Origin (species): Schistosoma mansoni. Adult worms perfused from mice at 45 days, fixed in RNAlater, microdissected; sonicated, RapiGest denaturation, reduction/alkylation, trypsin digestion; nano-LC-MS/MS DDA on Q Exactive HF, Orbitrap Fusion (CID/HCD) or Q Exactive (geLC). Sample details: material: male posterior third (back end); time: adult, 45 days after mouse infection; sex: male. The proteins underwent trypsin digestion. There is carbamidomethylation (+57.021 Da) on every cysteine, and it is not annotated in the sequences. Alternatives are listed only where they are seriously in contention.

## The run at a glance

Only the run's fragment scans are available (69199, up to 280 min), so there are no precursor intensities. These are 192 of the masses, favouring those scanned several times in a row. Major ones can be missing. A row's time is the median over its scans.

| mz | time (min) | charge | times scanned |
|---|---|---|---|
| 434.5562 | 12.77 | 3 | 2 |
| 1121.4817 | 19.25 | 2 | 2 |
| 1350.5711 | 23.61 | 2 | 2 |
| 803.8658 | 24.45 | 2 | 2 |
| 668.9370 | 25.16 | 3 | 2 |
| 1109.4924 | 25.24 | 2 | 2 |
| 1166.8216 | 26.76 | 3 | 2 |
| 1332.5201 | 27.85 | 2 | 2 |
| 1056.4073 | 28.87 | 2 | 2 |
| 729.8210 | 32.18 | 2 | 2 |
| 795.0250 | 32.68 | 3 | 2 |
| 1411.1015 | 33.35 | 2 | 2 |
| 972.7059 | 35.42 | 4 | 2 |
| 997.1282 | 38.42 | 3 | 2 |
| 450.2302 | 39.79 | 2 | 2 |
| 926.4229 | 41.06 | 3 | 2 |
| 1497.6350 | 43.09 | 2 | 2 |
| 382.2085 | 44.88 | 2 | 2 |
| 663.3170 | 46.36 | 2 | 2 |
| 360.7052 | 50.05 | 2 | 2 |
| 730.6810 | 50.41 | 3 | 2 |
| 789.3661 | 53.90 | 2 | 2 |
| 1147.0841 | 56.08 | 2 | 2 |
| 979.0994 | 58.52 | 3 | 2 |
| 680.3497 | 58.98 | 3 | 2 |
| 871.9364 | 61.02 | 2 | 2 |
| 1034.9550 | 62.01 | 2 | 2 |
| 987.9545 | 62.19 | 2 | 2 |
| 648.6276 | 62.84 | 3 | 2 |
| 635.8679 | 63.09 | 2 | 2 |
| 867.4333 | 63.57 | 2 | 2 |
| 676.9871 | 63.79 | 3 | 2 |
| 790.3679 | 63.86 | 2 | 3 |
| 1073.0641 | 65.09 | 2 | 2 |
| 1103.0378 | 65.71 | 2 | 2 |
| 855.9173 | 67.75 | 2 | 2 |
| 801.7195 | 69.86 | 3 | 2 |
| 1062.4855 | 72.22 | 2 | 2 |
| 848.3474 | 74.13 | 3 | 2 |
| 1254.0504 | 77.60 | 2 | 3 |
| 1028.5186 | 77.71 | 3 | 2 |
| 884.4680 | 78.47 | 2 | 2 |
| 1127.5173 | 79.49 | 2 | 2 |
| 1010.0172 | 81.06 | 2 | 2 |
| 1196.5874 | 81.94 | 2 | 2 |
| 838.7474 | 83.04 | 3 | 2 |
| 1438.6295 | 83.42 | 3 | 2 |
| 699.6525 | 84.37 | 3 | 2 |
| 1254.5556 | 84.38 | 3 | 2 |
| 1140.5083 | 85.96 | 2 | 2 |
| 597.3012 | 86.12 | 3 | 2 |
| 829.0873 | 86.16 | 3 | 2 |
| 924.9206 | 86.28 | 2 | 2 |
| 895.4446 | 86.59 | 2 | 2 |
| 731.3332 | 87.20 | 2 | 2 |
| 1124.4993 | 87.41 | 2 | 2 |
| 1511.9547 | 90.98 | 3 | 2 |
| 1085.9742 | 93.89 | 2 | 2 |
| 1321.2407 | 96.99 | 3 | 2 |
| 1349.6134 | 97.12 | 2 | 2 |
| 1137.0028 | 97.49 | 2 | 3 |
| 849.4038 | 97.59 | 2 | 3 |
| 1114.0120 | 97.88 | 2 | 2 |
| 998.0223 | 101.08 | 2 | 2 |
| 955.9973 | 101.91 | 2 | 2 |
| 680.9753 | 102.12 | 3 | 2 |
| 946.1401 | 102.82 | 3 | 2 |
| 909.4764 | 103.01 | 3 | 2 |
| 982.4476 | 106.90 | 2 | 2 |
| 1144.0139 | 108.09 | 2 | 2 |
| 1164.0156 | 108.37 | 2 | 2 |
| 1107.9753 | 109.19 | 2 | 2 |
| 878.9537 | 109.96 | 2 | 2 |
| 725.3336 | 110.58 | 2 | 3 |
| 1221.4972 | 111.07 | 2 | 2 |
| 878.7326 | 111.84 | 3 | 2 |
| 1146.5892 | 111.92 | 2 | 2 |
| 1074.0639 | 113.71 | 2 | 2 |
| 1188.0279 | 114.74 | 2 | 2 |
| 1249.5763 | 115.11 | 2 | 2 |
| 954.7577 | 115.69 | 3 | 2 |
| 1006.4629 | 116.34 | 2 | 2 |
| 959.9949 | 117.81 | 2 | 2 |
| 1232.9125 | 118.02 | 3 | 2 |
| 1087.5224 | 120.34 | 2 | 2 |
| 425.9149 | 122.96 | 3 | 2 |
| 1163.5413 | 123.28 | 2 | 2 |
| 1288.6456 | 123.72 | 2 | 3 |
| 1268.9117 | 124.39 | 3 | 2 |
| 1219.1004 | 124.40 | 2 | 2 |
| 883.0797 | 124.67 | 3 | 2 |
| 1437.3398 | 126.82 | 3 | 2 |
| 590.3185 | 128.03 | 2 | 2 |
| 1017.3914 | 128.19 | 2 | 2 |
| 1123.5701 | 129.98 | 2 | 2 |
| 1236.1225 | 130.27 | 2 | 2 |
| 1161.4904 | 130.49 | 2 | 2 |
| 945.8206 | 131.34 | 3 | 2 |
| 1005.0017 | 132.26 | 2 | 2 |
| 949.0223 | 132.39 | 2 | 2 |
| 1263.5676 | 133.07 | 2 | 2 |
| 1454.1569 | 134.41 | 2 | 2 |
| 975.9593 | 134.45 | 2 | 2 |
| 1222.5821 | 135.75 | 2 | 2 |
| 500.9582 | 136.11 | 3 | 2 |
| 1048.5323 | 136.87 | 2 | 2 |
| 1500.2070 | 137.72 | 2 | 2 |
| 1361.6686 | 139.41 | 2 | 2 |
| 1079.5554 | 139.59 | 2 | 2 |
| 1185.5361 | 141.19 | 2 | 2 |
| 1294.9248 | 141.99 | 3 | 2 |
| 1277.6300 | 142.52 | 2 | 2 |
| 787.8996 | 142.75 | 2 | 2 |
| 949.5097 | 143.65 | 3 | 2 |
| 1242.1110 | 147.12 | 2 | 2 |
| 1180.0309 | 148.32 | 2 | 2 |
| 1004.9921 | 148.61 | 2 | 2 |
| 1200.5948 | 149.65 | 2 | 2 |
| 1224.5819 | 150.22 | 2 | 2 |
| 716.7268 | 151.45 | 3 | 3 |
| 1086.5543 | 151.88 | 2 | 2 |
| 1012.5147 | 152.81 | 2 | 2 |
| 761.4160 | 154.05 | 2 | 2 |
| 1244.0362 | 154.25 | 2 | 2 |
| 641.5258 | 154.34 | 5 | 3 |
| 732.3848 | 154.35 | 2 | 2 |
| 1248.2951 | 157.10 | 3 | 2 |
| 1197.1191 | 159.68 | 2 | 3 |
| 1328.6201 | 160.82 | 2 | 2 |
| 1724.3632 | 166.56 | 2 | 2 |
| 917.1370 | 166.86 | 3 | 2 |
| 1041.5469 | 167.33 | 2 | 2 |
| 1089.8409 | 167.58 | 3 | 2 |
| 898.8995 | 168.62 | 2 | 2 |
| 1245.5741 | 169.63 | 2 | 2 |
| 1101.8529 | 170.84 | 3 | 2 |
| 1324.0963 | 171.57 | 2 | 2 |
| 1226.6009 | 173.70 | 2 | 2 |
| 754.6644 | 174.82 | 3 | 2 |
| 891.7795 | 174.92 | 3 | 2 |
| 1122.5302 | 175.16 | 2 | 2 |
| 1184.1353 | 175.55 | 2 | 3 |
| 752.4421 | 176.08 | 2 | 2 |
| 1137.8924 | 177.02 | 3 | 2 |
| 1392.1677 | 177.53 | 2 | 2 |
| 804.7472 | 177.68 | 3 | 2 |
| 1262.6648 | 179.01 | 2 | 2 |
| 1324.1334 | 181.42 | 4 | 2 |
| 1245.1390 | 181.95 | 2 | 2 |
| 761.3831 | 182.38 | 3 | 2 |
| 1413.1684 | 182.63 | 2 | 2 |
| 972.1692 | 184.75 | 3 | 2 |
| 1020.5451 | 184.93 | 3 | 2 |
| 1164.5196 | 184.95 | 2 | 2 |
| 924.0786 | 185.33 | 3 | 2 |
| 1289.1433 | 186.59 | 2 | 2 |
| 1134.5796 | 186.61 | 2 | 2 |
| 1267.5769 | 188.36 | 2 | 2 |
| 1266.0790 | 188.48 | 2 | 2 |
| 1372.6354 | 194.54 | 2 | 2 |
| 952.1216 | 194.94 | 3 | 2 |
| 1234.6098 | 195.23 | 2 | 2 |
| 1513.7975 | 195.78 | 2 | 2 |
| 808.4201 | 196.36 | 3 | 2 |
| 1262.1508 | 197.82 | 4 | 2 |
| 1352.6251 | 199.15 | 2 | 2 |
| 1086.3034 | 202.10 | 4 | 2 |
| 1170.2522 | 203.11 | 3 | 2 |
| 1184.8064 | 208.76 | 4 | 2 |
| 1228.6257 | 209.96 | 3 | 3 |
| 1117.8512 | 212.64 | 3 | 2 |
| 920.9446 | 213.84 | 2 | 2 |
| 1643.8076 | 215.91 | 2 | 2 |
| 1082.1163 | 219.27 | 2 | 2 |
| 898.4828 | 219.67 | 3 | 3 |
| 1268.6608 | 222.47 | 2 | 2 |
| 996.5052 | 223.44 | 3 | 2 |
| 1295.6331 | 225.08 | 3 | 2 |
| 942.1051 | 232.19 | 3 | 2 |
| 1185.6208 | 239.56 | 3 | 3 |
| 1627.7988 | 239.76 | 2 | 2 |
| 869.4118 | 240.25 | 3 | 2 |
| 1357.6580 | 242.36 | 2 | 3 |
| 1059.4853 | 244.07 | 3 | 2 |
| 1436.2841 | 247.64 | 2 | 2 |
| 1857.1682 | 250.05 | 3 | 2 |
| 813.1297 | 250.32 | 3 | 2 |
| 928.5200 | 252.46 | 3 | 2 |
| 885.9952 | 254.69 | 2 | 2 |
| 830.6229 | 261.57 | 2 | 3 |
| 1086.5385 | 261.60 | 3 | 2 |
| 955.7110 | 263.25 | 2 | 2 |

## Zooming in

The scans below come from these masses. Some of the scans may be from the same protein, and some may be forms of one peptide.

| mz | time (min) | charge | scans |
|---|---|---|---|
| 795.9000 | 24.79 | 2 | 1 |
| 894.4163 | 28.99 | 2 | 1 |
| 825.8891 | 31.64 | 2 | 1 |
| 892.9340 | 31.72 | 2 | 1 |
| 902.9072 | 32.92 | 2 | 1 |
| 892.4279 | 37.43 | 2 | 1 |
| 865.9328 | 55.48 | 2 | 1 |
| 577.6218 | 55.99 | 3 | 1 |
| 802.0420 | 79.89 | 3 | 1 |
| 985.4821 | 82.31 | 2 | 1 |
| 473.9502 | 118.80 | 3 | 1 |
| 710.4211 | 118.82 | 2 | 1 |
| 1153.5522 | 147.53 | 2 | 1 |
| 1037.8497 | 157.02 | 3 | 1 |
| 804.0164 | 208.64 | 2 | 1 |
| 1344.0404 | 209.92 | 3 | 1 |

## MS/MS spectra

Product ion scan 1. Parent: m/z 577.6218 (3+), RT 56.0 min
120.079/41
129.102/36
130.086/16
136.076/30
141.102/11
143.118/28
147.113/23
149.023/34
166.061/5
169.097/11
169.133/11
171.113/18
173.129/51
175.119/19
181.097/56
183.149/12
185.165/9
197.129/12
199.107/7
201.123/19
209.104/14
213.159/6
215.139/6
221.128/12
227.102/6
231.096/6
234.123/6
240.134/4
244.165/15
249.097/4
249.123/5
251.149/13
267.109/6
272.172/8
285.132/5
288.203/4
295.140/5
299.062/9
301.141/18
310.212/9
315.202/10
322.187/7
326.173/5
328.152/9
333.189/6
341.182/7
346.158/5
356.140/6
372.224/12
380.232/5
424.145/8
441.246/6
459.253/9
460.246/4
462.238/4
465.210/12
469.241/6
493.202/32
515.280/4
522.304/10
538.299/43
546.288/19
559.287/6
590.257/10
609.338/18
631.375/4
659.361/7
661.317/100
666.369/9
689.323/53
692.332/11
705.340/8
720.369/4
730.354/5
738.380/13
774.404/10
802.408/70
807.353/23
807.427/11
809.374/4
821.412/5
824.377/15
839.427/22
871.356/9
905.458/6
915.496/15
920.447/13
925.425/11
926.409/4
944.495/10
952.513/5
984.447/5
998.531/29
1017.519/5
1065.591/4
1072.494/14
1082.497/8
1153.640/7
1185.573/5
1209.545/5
Peak labels: 147.11 = y(1), 315.20 = y(3), 372.22 = y(4), 459.25 = y(5), 546.29 = y(6), 661.32 = y(7), 824.38 = y(8), 925.43 = y(9), 1072.49 = y(10), 1209.55 = y(11), 201.12 = b(2), 522.30 = b(5), 659.36 = b(6), 1185.57 = b(10), 129.10 = y(1)-H2O, 130.09 = y(1)-NH3, 441.25 = y(5)-H2O, 221.13 = y(5)-H2O++, 807.35 = y(8)-NH3, 173.13 = a(2), 322.19 = IHA internal, 120.08 = immonium F, 136.08 = immonium Y
Candidate sequences:
- SIIHAHFTYDSSGPAK (confidence 99%)

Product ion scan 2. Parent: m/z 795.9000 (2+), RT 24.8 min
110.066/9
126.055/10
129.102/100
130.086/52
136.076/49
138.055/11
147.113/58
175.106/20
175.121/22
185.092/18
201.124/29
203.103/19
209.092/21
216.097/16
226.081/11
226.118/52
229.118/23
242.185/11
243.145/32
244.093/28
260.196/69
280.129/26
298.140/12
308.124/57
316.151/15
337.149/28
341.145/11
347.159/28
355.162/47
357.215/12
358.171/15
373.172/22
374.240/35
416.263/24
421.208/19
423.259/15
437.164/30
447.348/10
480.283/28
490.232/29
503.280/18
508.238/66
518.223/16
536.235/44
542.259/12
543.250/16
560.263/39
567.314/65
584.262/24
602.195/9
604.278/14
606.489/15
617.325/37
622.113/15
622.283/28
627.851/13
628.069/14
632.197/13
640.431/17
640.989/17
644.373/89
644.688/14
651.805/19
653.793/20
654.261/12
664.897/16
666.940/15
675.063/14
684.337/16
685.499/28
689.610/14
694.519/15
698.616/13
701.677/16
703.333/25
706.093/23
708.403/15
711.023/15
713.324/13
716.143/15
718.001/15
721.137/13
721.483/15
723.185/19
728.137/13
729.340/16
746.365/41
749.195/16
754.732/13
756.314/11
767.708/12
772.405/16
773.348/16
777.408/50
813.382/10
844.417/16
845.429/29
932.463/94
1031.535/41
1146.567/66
Peak labels: 147.11 = y(1), 260.20 = y(2), 374.24 = y(3), 503.28 = y(4), 617.33 = y(5), 932.46 = y(8), 1031.54 = y(9), 1146.57 = y(10), 203.10 = b(2), 560.26 = b(5), 746.37 = b(7), 845.43 = b(8), 129.10 = y(1)-H2O, 130.09 = y(1)-NH3, 242.19 = y(2)-H2O, 357.22 = y(3)-NH3, 185.09 = b(2)-H2O, 542.26 = b(5)-H2O, 729.34 = b(7)-NH3, 175.11 = a(2), 298.14 = SVE-H2O internal, 316.15 = SVE internal, 358.17 = NKD internal
Candidate sequences:
- TTNKDVSVENENLK (confidence 99%)

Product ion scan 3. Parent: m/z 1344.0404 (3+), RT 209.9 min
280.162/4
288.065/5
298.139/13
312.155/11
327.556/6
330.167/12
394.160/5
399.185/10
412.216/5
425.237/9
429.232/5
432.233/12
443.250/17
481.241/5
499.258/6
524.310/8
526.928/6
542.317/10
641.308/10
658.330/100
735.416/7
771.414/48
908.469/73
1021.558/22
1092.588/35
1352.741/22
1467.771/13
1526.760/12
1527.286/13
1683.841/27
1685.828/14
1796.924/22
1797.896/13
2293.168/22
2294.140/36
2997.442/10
Peak labels: 432.23 = y(3), 658.33 = y(5), 771.41 = y(6), 908.47 = y(7), 1021.56 = y(8), 1092.59 = y(9), 1352.74 = y(11), 1467.77 = y(12), 1683.84 = y(14), 1796.92 = y(15), 542.32 = b(5), 641.31 = y(5)-NH3, 524.31 = b(5)-H2O, 312.16 = SEL-H2O internal, 330.17 = SEL internal, 399.19 = PVSD internal, 412.22 = PSLN internal, 429.23 = LVSE internal
Candidate sequences:
- LLVSELNPIPSLNSSATPVSDVITDDFIAIHLPEWAR (confidence 90%)

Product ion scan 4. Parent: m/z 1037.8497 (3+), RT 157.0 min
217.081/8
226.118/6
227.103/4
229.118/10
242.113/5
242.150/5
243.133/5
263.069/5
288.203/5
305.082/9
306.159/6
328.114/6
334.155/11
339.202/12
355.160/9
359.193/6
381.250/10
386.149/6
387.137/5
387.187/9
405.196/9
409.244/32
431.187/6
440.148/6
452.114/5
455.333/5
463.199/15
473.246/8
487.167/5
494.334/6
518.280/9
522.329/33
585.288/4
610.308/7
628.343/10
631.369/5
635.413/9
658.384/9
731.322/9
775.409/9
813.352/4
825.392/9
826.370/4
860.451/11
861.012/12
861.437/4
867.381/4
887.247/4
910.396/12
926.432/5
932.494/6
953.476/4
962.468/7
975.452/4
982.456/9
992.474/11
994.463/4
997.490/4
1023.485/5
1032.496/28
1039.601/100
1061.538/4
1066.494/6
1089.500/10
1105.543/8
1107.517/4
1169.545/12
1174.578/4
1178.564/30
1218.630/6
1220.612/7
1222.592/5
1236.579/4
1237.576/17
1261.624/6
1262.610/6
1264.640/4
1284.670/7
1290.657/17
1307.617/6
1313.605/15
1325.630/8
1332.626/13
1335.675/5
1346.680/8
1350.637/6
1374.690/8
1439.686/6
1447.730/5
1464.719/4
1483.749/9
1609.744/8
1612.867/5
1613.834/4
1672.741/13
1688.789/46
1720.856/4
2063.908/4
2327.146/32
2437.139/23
Peak labels: 992.47 = y(8), 1105.54 = y(9), 1218.63 = y(10), 1346.68 = y(11), 1483.75 = y(12), 2327.15 = y(20), 1284.67 = y(22)++, 217.08 = b(2), 431.19 = y(7)-H2O++, 975.45 = y(8)-NH3, 962.47 = y(16)-NH3++, 1374.69 = y(24)-H2O++, 1439.69 = y(25)-NH3++, 328.11 = b(3)-H2O
Candidate sequences:
- DTETPIQPTSTTQDIHQLLLCSEEQVK (confidence 90%)

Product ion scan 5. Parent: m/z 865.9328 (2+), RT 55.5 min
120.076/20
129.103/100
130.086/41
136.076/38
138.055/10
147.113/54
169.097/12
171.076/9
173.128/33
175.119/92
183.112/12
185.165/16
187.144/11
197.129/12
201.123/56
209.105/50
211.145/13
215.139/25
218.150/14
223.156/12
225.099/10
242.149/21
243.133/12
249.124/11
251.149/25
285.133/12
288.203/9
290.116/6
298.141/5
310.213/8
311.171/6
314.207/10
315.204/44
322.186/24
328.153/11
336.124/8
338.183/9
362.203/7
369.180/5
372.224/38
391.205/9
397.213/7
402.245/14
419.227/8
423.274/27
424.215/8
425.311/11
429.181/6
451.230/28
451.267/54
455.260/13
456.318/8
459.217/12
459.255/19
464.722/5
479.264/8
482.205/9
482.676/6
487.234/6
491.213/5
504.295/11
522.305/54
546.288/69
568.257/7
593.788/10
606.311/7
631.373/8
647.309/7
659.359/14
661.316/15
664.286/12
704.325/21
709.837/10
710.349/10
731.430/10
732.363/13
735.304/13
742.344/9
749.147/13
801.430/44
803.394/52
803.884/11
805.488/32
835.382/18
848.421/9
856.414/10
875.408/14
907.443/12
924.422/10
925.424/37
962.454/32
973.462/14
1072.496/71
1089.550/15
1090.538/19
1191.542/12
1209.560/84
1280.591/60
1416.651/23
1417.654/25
Same neutral mass as scan 1, at another charge. Shared peaks include scan 1's y(3), y(4), y(5), y(6), y(7), y(9), y(10) and y(11).
Peak labels: 147.11 = y(1), 218.15 = y(2), 315.20 = y(3), 372.22 = y(4), 459.26 = y(5), 546.29 = y(6), 661.32 = y(7), 925.42 = y(9), 1072.50 = y(10), 1209.56 = y(11), 1280.59 = y(12), 1417.65 = y(13), 201.12 = b(2), 314.21 = b(3), 451.27 = b(4), 522.31 = b(5), 659.36 = b(6), 1416.65 = b(13), 129.10 = y(1)-H2O, 130.09 = y(1)-NH3, 1191.54 = y(11)-H2O, 183.11 = b(2)-H2O, 504.30 = b(5)-H2O, 173.13 = a(2), 423.27 = a(4), 169.10 = PA internal, 209.11 = HA internal, 223.16 = IH-CO internal, 249.12 = FT internal, 251.15 = IH internal, 285.13 = HF internal, 322.19 = IHA internal, 136.08 = immonium Y
Candidate sequences:
- SIIHAHFTYDSSGPAK (confidence 90%)

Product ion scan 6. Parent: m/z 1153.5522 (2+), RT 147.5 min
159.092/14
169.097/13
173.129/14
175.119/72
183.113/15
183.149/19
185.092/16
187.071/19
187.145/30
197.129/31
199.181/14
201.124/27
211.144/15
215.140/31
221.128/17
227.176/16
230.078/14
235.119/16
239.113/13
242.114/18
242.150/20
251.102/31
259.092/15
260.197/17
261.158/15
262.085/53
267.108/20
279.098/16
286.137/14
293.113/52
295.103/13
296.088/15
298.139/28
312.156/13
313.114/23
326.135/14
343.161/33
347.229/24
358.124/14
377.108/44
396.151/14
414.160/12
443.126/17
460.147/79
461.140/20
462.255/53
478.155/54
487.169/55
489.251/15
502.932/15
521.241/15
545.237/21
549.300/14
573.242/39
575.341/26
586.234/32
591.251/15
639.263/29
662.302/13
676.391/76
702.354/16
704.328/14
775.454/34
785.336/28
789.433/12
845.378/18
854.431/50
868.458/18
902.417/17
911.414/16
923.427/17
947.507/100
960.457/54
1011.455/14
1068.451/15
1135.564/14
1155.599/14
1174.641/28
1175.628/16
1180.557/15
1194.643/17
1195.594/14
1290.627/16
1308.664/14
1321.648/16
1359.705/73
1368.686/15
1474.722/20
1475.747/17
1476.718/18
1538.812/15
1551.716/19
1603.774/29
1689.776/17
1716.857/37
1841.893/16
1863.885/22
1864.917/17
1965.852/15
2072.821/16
Peak labels: 260.20 = y(2), 347.23 = y(3), 462.26 = y(4), 575.34 = y(5), 676.39 = y(6), 775.45 = y(7), 947.51 = y(9), 1174.64 = y(11), 1359.71 = y(13), 262.09 = b(2), 377.11 = b(3), 478.16 = b(4), 591.25 = b(5), 704.33 = b(6), 313.11 = b(3)-CH4SO, 414.16 = b(4)-CH4SO, 460.15 = b(4)-H2O, 461.14 = b(4)-NH3, 573.24 = b(5)-H2O, 286.14 = IGD internal
Candidate sequences:
- M(+15.99)NDTILENGQNIGDVTLDSIK (confidence 90%)

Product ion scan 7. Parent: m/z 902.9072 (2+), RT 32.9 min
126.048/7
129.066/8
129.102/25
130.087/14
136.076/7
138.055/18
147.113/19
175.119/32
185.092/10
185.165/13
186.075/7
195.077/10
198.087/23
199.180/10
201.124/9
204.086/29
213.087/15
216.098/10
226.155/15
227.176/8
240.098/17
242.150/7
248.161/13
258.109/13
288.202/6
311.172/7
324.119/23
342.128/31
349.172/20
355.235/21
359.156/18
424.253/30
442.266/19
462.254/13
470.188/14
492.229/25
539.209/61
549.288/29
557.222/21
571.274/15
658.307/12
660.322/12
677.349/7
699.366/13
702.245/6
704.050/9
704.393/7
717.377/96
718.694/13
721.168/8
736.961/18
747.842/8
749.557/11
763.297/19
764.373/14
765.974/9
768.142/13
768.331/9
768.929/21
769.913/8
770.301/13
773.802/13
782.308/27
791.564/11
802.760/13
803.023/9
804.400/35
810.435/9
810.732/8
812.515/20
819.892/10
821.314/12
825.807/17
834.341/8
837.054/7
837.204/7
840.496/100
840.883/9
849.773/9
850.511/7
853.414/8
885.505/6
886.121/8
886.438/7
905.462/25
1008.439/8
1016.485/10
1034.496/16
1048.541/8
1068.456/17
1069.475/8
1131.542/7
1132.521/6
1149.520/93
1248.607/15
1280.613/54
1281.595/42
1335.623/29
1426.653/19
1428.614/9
Peak labels: 147.11 = y(1), 248.16 = y(2), 492.23 = y(4), 717.38 = y(6), 804.40 = y(7), 905.46 = y(8), 1034.50 = y(9), 1149.52 = y(10), 1248.61 = y(11), 1335.62 = y(12), 213.09 = b(2), 342.13 = b(3), 470.19 = b(4), 557.22 = b(5), 1428.61 = b(13), 129.10 = y(1)-H2O, 130.09 = y(1)-NH3, 699.37 = y(6)-H2O, 1016.49 = y(9)-H2O, 195.08 = b(2)-H2O, 324.12 = b(3)-H2O, 539.21 = b(5)-H2O, 185.09 = a(2), 359.16 = TEQ internal, 571.27 = PKDET internal
Candidate sequences:
- (-17.03)-QTEQSVDETSPKDETK (confidence 99%)

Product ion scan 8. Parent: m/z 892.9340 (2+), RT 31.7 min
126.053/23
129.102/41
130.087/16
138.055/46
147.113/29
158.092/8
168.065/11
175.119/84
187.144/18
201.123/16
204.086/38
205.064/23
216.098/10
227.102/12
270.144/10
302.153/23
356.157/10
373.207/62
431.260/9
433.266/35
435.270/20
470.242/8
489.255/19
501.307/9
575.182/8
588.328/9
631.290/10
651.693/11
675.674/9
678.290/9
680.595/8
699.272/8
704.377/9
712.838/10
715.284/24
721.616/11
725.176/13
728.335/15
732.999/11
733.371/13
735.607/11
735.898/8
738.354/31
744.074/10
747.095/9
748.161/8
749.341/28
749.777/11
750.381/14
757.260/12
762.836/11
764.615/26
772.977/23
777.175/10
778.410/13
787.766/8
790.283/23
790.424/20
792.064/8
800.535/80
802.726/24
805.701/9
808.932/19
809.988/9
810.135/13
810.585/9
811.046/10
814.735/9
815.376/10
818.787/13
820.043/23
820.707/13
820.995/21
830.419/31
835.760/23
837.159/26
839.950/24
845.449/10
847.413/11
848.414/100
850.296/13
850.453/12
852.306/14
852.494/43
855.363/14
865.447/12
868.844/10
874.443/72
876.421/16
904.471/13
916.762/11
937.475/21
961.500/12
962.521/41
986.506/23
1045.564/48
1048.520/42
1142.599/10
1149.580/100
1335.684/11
Peak labels: 147.11 = y(1), 373.21 = y(3), 501.31 = y(4), 588.33 = y(5), 904.47 = y(9), 961.50 = y(10), 1048.52 = y(11), 1149.58 = y(12), 1335.68 = y(14), 302.15 = b(3), 129.10 = y(1)-H2O, 130.09 = y(1)-NH3
Candidate sequences:
- MLGM(+15.99)SVTSGAGSTSKPEK at M+1 (confidence 95%)

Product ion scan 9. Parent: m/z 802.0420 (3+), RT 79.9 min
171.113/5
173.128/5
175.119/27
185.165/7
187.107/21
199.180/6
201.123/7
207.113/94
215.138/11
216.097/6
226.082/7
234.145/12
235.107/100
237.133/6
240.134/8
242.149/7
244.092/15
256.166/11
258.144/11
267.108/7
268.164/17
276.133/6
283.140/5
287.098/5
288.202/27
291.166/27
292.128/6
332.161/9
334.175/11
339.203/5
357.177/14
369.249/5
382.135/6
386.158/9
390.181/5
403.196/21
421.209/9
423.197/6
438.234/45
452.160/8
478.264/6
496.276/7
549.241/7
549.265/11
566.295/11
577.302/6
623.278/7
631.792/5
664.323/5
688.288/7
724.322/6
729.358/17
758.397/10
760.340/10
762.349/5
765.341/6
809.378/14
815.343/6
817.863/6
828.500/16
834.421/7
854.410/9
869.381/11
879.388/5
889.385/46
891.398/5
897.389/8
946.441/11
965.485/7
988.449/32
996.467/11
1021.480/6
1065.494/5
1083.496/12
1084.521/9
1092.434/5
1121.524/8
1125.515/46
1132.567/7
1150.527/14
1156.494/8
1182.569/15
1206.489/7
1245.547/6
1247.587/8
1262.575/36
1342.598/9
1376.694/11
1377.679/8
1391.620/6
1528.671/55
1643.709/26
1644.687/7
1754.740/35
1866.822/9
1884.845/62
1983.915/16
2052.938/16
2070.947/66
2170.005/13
Peak labels: 234.15 = y(2), 291.17 = y(3), 438.23 = y(4), 566.30 = y(5), 729.36 = y(6), 889.39 = y(7), 988.45 = y(8), 1125.52 = y(9), 1262.58 = y(10), 631.79 = y(10)++, 1391.62 = y(11), 1528.67 = y(12), 1643.71 = y(13), 1884.85 = y(15), 1983.92 = y(16), 2070.95 = y(17), 2170.01 = y(18), 235.11 = b(2), 334.18 = b(3), 421.21 = b(4), 549.27 = y(5)-NH3, 1245.55 = y(10)-NH3, 623.28 = y(10)-NH3++, 1754.74 = y(14)-NH3, 1866.82 = y(15)-H2O, 2052.94 = y(17)-H2O, 403.20 = b(4)-H2O, 996.47 = b(9)-NH3, 207.11 = a(2), 171.11 = AV internal, 187.11 = VS internal, 216.10 = QD-CO internal, 237.13 = HV internal, 240.13 = AVS-H2O internal, 242.15 = LQ internal, 244.09 = QD internal, 258.14 = AVS internal, 267.11 = HE internal, 276.13 = QF internal, 292.13 = YQ internal, 357.18 = LQD internal, 382.14 = DHE internal, 452.16 = CYQ internal
Candidate sequences:
- YAVSVLQDHEHHVCYQFGSK (confidence 99%)

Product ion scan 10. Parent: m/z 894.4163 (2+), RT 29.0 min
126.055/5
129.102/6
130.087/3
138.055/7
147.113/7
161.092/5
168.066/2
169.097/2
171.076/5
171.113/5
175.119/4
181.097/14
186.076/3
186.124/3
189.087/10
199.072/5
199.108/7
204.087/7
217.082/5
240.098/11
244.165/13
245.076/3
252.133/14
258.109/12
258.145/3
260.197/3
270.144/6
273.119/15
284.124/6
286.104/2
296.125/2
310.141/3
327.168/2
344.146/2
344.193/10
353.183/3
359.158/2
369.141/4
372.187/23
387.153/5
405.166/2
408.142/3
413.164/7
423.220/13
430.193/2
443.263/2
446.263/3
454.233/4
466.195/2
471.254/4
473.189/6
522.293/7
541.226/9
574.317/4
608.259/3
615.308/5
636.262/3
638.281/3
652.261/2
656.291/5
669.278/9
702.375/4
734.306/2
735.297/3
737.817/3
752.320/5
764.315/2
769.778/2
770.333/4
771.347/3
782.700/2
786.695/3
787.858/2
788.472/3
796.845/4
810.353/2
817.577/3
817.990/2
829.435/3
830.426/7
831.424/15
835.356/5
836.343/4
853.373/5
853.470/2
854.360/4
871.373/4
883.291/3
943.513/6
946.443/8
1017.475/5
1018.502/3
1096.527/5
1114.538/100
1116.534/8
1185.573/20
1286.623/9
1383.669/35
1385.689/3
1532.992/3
Peak labels: 147.11 = y(1), 244.17 = y(2), 446.26 = y(4), 574.32 = y(5), 702.38 = y(6), 831.42 = y(7), 946.44 = y(8), 1017.48 = y(9), 1114.54 = y(10), 1185.57 = y(11), 1286.62 = y(12), 1383.67 = y(13), 189.09 = b(2), 405.17 = b(4), 771.35 = b(8), 129.10 = y(1)-H2O, 130.09 = y(1)-NH3, 1096.53 = y(10)-H2O, 171.08 = b(2)-H2O, 258.11 = b(3)-H2O, 387.15 = b(4)-H2O, 656.29 = b(7)-H2O, 161.09 = a(2), 169.10 = AP internal, 171.11 = PT-CO internal, 181.10 = PT-H2O internal, 199.07 = SE-H2O internal, 199.11 = PT internal, 217.08 = SE internal, 245.08 = DE internal, 252.13 = PTA-H2O internal, 270.14 = PTA internal, 284.12 = PAD internal, 413.16 = PADE internal, 541.23 = PADEQ internal, 669.28 = PADEQQ internal
Candidate sequences:
- TSSEPTAPADEQQTTPK (confidence 99%)

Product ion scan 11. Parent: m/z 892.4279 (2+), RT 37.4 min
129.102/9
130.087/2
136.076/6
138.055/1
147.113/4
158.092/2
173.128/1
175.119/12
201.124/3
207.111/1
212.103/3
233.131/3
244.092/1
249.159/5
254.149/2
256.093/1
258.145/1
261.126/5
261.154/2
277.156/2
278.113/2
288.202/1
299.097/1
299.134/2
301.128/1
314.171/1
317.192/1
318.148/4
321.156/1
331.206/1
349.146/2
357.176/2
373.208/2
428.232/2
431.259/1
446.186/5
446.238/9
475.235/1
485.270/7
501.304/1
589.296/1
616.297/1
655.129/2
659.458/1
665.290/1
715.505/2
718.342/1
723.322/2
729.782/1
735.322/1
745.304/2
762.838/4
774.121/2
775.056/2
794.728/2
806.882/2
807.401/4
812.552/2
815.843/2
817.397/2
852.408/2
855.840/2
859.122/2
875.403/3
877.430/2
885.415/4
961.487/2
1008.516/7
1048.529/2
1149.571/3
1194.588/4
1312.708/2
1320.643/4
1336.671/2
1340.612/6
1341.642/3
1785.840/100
Peak labels: 147.11 = y(1), 373.21 = y(3), 501.30 = y(4), 961.49 = y(10), 1048.53 = y(11), 1149.57 = y(12), 261.13 = b(2), 318.15 = b(3), 129.10 = y(1)-H2O, 130.09 = y(1)-NH3, 258.15 = y(2)-H2O, 254.15 = b(3)-CH4SO, 233.13 = a(2)
Candidate sequences:
- M(+15.99)LGMSVTSGAGSTSKPEK (confidence 90%)

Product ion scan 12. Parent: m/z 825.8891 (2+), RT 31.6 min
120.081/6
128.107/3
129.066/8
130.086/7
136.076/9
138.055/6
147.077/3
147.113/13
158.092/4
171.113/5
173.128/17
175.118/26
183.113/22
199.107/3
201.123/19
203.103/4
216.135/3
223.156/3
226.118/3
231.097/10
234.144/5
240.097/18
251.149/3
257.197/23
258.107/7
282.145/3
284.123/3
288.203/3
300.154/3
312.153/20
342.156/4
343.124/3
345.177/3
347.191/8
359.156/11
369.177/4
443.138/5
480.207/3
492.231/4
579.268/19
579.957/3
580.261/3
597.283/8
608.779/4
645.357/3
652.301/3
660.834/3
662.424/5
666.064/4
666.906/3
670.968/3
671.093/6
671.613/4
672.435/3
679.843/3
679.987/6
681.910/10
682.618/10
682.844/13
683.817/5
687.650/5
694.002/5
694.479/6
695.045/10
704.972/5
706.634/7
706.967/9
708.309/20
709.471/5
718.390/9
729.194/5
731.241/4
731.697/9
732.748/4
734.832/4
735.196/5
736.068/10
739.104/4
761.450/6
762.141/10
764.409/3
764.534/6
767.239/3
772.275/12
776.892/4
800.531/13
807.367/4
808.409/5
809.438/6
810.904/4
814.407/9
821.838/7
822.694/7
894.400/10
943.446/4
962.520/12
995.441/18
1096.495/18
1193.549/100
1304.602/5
Peak labels: 147.11 = y(1), 234.14 = y(2), 492.23 = y(4), 579.27 = y(5), 708.31 = y(6), 807.37 = y(7), 894.40 = y(8), 995.44 = y(9), 1096.50 = y(10), 1193.55 = y(11), 597.28 = y(11)++, 201.12 = b(2), 130.09 = y(1)-NH3, 216.14 = y(2)-H2O, 345.18 = y(3)-H2O, 1304.60 = y(12)-NH3, 652.30 = y(12)-H2O++, 183.11 = b(2)-H2O, 312.15 = b(3)-H2O, 173.13 = a(2), 282.15 = PTT-H2O internal, 300.15 = PTT internal, 359.16 = TEQ internal
Candidate sequences:
- VTEQPTTSVESEESK (confidence 99%)

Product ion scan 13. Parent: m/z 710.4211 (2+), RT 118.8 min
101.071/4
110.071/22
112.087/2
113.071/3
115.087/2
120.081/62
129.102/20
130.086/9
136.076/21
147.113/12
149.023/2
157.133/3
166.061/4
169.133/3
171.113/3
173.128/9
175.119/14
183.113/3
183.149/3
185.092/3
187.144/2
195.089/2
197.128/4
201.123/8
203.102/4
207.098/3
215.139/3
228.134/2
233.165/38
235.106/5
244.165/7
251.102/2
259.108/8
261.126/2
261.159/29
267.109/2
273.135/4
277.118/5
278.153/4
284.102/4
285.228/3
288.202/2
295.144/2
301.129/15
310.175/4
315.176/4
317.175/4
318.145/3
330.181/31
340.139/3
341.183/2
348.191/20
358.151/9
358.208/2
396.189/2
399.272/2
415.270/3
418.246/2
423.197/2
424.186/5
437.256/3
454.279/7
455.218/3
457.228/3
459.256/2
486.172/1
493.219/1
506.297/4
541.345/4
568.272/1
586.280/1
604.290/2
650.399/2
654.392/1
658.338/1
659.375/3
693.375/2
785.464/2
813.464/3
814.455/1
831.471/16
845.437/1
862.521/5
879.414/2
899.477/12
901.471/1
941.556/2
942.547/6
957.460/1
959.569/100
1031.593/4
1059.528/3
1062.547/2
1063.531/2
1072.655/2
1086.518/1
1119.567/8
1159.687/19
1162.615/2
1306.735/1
Peak labels: 147.11 = y(1), 310.18 = y(2), 506.30 = y(4), 862.52 = y(7), 959.57 = y(8), 1072.66 = y(9), 1159.69 = y(10), 1306.74 = y(11), 261.16 = b(2), 348.19 = b(3), 129.10 = y(1)-H2O, 130.09 = y(1)-NH3, 941.56 = y(8)-H2O, 942.55 = y(8)-NH3, 330.18 = b(3)-H2O, 233.17 = a(2), 169.13 = PV-CO internal, 173.13 = SI-CO internal, 183.11 = SI-H2O internal, 185.09 = PS internal, 197.13 = PV internal, 201.12 = SI internal, 235.11 = FS internal, 454.28 = PSLR internal, 650.40 = PSLRPV internal, 112.09 = immonium R-NH3, 120.08 = immonium F, 136.08 = immonium Y
Candidate sequences:
- LFSIPSLRPVYK (confidence 99%)

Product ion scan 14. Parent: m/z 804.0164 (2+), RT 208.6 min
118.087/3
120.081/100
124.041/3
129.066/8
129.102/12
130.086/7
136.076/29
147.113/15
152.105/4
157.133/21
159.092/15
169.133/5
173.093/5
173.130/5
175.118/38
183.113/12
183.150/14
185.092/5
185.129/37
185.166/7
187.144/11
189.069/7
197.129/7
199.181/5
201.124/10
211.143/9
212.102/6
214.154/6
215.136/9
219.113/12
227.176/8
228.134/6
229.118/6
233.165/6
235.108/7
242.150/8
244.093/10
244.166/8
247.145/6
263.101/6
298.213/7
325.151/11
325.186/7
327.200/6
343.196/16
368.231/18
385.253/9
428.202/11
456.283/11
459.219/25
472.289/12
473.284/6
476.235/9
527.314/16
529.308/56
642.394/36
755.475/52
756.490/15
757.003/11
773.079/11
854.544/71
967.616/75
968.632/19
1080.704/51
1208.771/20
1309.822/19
Peak labels: 175.12 = y(1), 385.25 = y(3), 472.29 = y(4), 529.31 = y(5), 642.39 = y(6), 755.48 = y(7), 854.54 = y(8), 967.62 = y(9), 1080.70 = y(10), 1208.77 = y(11), 1309.82 = y(12), 185.13 = b(2), 298.21 = b(3), 527.31 = b(5), 368.23 = y(3)-NH3, 157.13 = a(2), 183.15 = PI-CO internal, 185.09 = SP internal, 187.14 = IT-CO internal, 197.13 = IT-H2O internal, 199.18 = LL-CO internal, 211.14 = PI internal, 214.15 = QL-CO internal, 215.14 = IT internal, 227.18 = LL internal, 242.15 = QL internal, 325.19 = ITQ-H2O internal, 343.20 = ITQ internal, 456.28 = ITQL internal
Candidate sequences:
- LAITQLLVLLGSPIR (confidence 99%)

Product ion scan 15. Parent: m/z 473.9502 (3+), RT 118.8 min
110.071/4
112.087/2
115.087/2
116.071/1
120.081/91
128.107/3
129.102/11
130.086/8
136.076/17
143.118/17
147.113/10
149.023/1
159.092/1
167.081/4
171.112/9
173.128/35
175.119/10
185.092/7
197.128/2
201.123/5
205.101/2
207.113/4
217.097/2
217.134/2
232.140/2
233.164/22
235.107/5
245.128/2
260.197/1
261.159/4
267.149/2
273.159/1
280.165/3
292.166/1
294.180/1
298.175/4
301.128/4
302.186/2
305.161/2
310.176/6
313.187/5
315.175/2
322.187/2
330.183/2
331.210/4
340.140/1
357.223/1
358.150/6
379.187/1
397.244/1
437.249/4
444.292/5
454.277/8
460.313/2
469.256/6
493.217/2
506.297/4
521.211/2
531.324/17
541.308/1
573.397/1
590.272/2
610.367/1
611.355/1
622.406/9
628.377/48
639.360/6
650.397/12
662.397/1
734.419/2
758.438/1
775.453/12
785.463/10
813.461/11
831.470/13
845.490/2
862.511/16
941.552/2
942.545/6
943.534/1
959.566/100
Same neutral mass as scan 13, at another charge and at about the same time. Shared peaks include scan 13's b(2), y(1), y(2), y(4), y(7) and y(8).
Peak labels: 147.11 = y(1), 310.18 = y(2), 506.30 = y(4), 662.40 = y(5), 862.51 = y(7), 959.57 = y(8), 261.16 = b(2), 758.44 = b(7), 129.10 = y(1)-H2O, 130.09 = y(1)-NH3, 292.17 = y(2)-H2O, 845.49 = y(7)-NH3, 941.55 = y(8)-H2O, 942.55 = y(8)-NH3, 330.18 = b(3)-H2O, 233.16 = a(2), 167.08 = PS-H2O internal, 173.13 = SI-CO internal, 185.09 = PS internal, 197.13 = PV internal, 201.12 = SI internal, 207.11 = FS-CO internal, 217.10 = FS-H2O internal, 235.11 = FS internal, 280.17 = SIP-H2O internal, 298.18 = SIP internal, 357.22 = SLR internal, 454.28 = PSLR internal, 650.40 = PSLRPV internal, 112.09 = immonium R-NH3, 120.08 = immonium F, 136.08 = immonium Y
Candidate sequences:
- LFSIPSLRPVYK (confidence 99%)

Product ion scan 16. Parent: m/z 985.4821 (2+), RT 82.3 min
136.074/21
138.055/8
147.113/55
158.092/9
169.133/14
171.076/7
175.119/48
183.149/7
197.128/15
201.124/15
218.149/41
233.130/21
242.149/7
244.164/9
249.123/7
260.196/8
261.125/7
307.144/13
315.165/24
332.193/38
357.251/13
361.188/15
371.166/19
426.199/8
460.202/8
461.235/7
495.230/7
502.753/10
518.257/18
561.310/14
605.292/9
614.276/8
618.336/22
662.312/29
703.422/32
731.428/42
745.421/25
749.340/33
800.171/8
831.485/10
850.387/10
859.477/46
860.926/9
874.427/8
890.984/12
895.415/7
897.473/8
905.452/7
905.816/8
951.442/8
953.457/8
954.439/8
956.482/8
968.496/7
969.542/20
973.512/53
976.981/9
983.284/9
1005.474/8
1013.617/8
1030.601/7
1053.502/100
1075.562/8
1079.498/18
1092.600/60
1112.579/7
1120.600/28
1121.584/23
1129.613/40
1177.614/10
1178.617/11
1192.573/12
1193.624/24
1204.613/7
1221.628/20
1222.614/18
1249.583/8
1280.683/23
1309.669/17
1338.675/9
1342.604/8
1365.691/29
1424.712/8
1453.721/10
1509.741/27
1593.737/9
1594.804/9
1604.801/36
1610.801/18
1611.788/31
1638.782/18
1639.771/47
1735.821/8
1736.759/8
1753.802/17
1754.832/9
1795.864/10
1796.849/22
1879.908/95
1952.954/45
Peak labels: 147.11 = y(1), 218.15 = y(2), 332.19 = y(3), 461.24 = y(4), 518.26 = y(5), 605.29 = y(6), 662.31 = y(7), 749.34 = y(8), 850.39 = y(9), 561.31 = b(5), 618.34 = b(6), 731.43 = b(7), 859.48 = b(8), 973.51 = b(9), 1120.60 = b(10), 1221.63 = b(11), 1365.69 = b(13), 1509.74 = b(15), 1638.78 = b(16), 201.12 = y(2)-NH3, 315.17 = y(3)-NH3, 1795.86 = y(18)-H2O, 1796.85 = y(18)-NH3, 956.48 = b(9)-NH3, 1204.61 = b(11)-NH3, 1735.82 = b(17)-NH3, 703.42 = a(7), 831.49 = a(8), 1092.60 = a(10), 976.98 = prec-NH3++
Candidate sequences:
- RVTGFGLQNFTSGSGENAK (confidence 90%)

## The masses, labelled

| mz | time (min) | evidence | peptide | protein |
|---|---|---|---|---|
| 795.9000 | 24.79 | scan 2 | TTNKDVSVENENLK | LLGL domain-containing protein (A0A5K4FD99) |
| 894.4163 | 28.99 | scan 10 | TSSEPTAPADEQQTTPK | LLGL domain-containing protein (A0A5K4FD99) |
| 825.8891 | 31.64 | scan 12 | VTEQPTTSVESEESK | LLGL domain-containing protein (A0A5K4FD99) |
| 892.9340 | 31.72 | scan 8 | MLGM(+15.99)SVTSGAGSTSKPEK at M+1 | LLGL domain-containing protein (A0A5K4FD99) |
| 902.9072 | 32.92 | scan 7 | (-17.03)-QTEQSVDETSPKDETK | LLGL domain-containing protein (A0A5K4FD99) |
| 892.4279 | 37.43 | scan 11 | M(+15.99)LGMSVTSGAGSTSKPEK | LLGL domain-containing protein (A0A5K4FD99) |
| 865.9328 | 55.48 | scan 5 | SIIHAHFTYDSSGPAK | LLGL domain-containing protein (A0A5K4FD99) |
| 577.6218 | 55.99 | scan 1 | SIIHAHFTYDSSGPAK | LLGL domain-containing protein (A0A5K4FD99) |
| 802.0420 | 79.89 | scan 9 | YAVSVLQDHEHHVCYQFGSK | LLGL domain-containing protein (A0A5K4FD99) |
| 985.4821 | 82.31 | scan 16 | RVTGFGLQNFTSGSGENAK | LLGL domain-containing protein (A0A5K4FD99) |
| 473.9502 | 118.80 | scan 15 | LFSIPSLRPVYK | LLGL domain-containing protein (A0A5K4FD99) |
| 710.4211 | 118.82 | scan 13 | LFSIPSLRPVYK | LLGL domain-containing protein (A0A5K4FD99) |
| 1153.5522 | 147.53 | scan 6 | M(+15.99)NDTILENGQNIGDVTLDSIK | LLGL domain-containing protein (A0A5K4FD99) |
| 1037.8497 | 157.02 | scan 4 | DTETPIQPTSTTQDIHQLLLCSEEQVK | LLGL domain-containing protein (A0A5K4FD99) |
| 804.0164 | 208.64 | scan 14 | LAITQLLVLLGSPIR | LLGL domain-containing protein (A0A5K4FD99) |
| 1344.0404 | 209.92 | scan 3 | LLVSELNPIPSLNSSATPVSDVITDDFIAIHLPEWAR | LLGL domain-containing protein (A0A5K4FD99) |

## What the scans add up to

- Scans 1, 2, 3, 4, 5, 6, 7, 8, 9, 10, 11, 12, 13, 14, 15 and 16: 13 peptides of LLGL domain-containing protein (A0A5K4FD99). These scans cover residues 452-471, 672-686, 816-831, 874-906, 929-943, 1083-1121, 1130-1147, 1175-1193, 1253-1303 and 1344-1364 of its 1431 residues.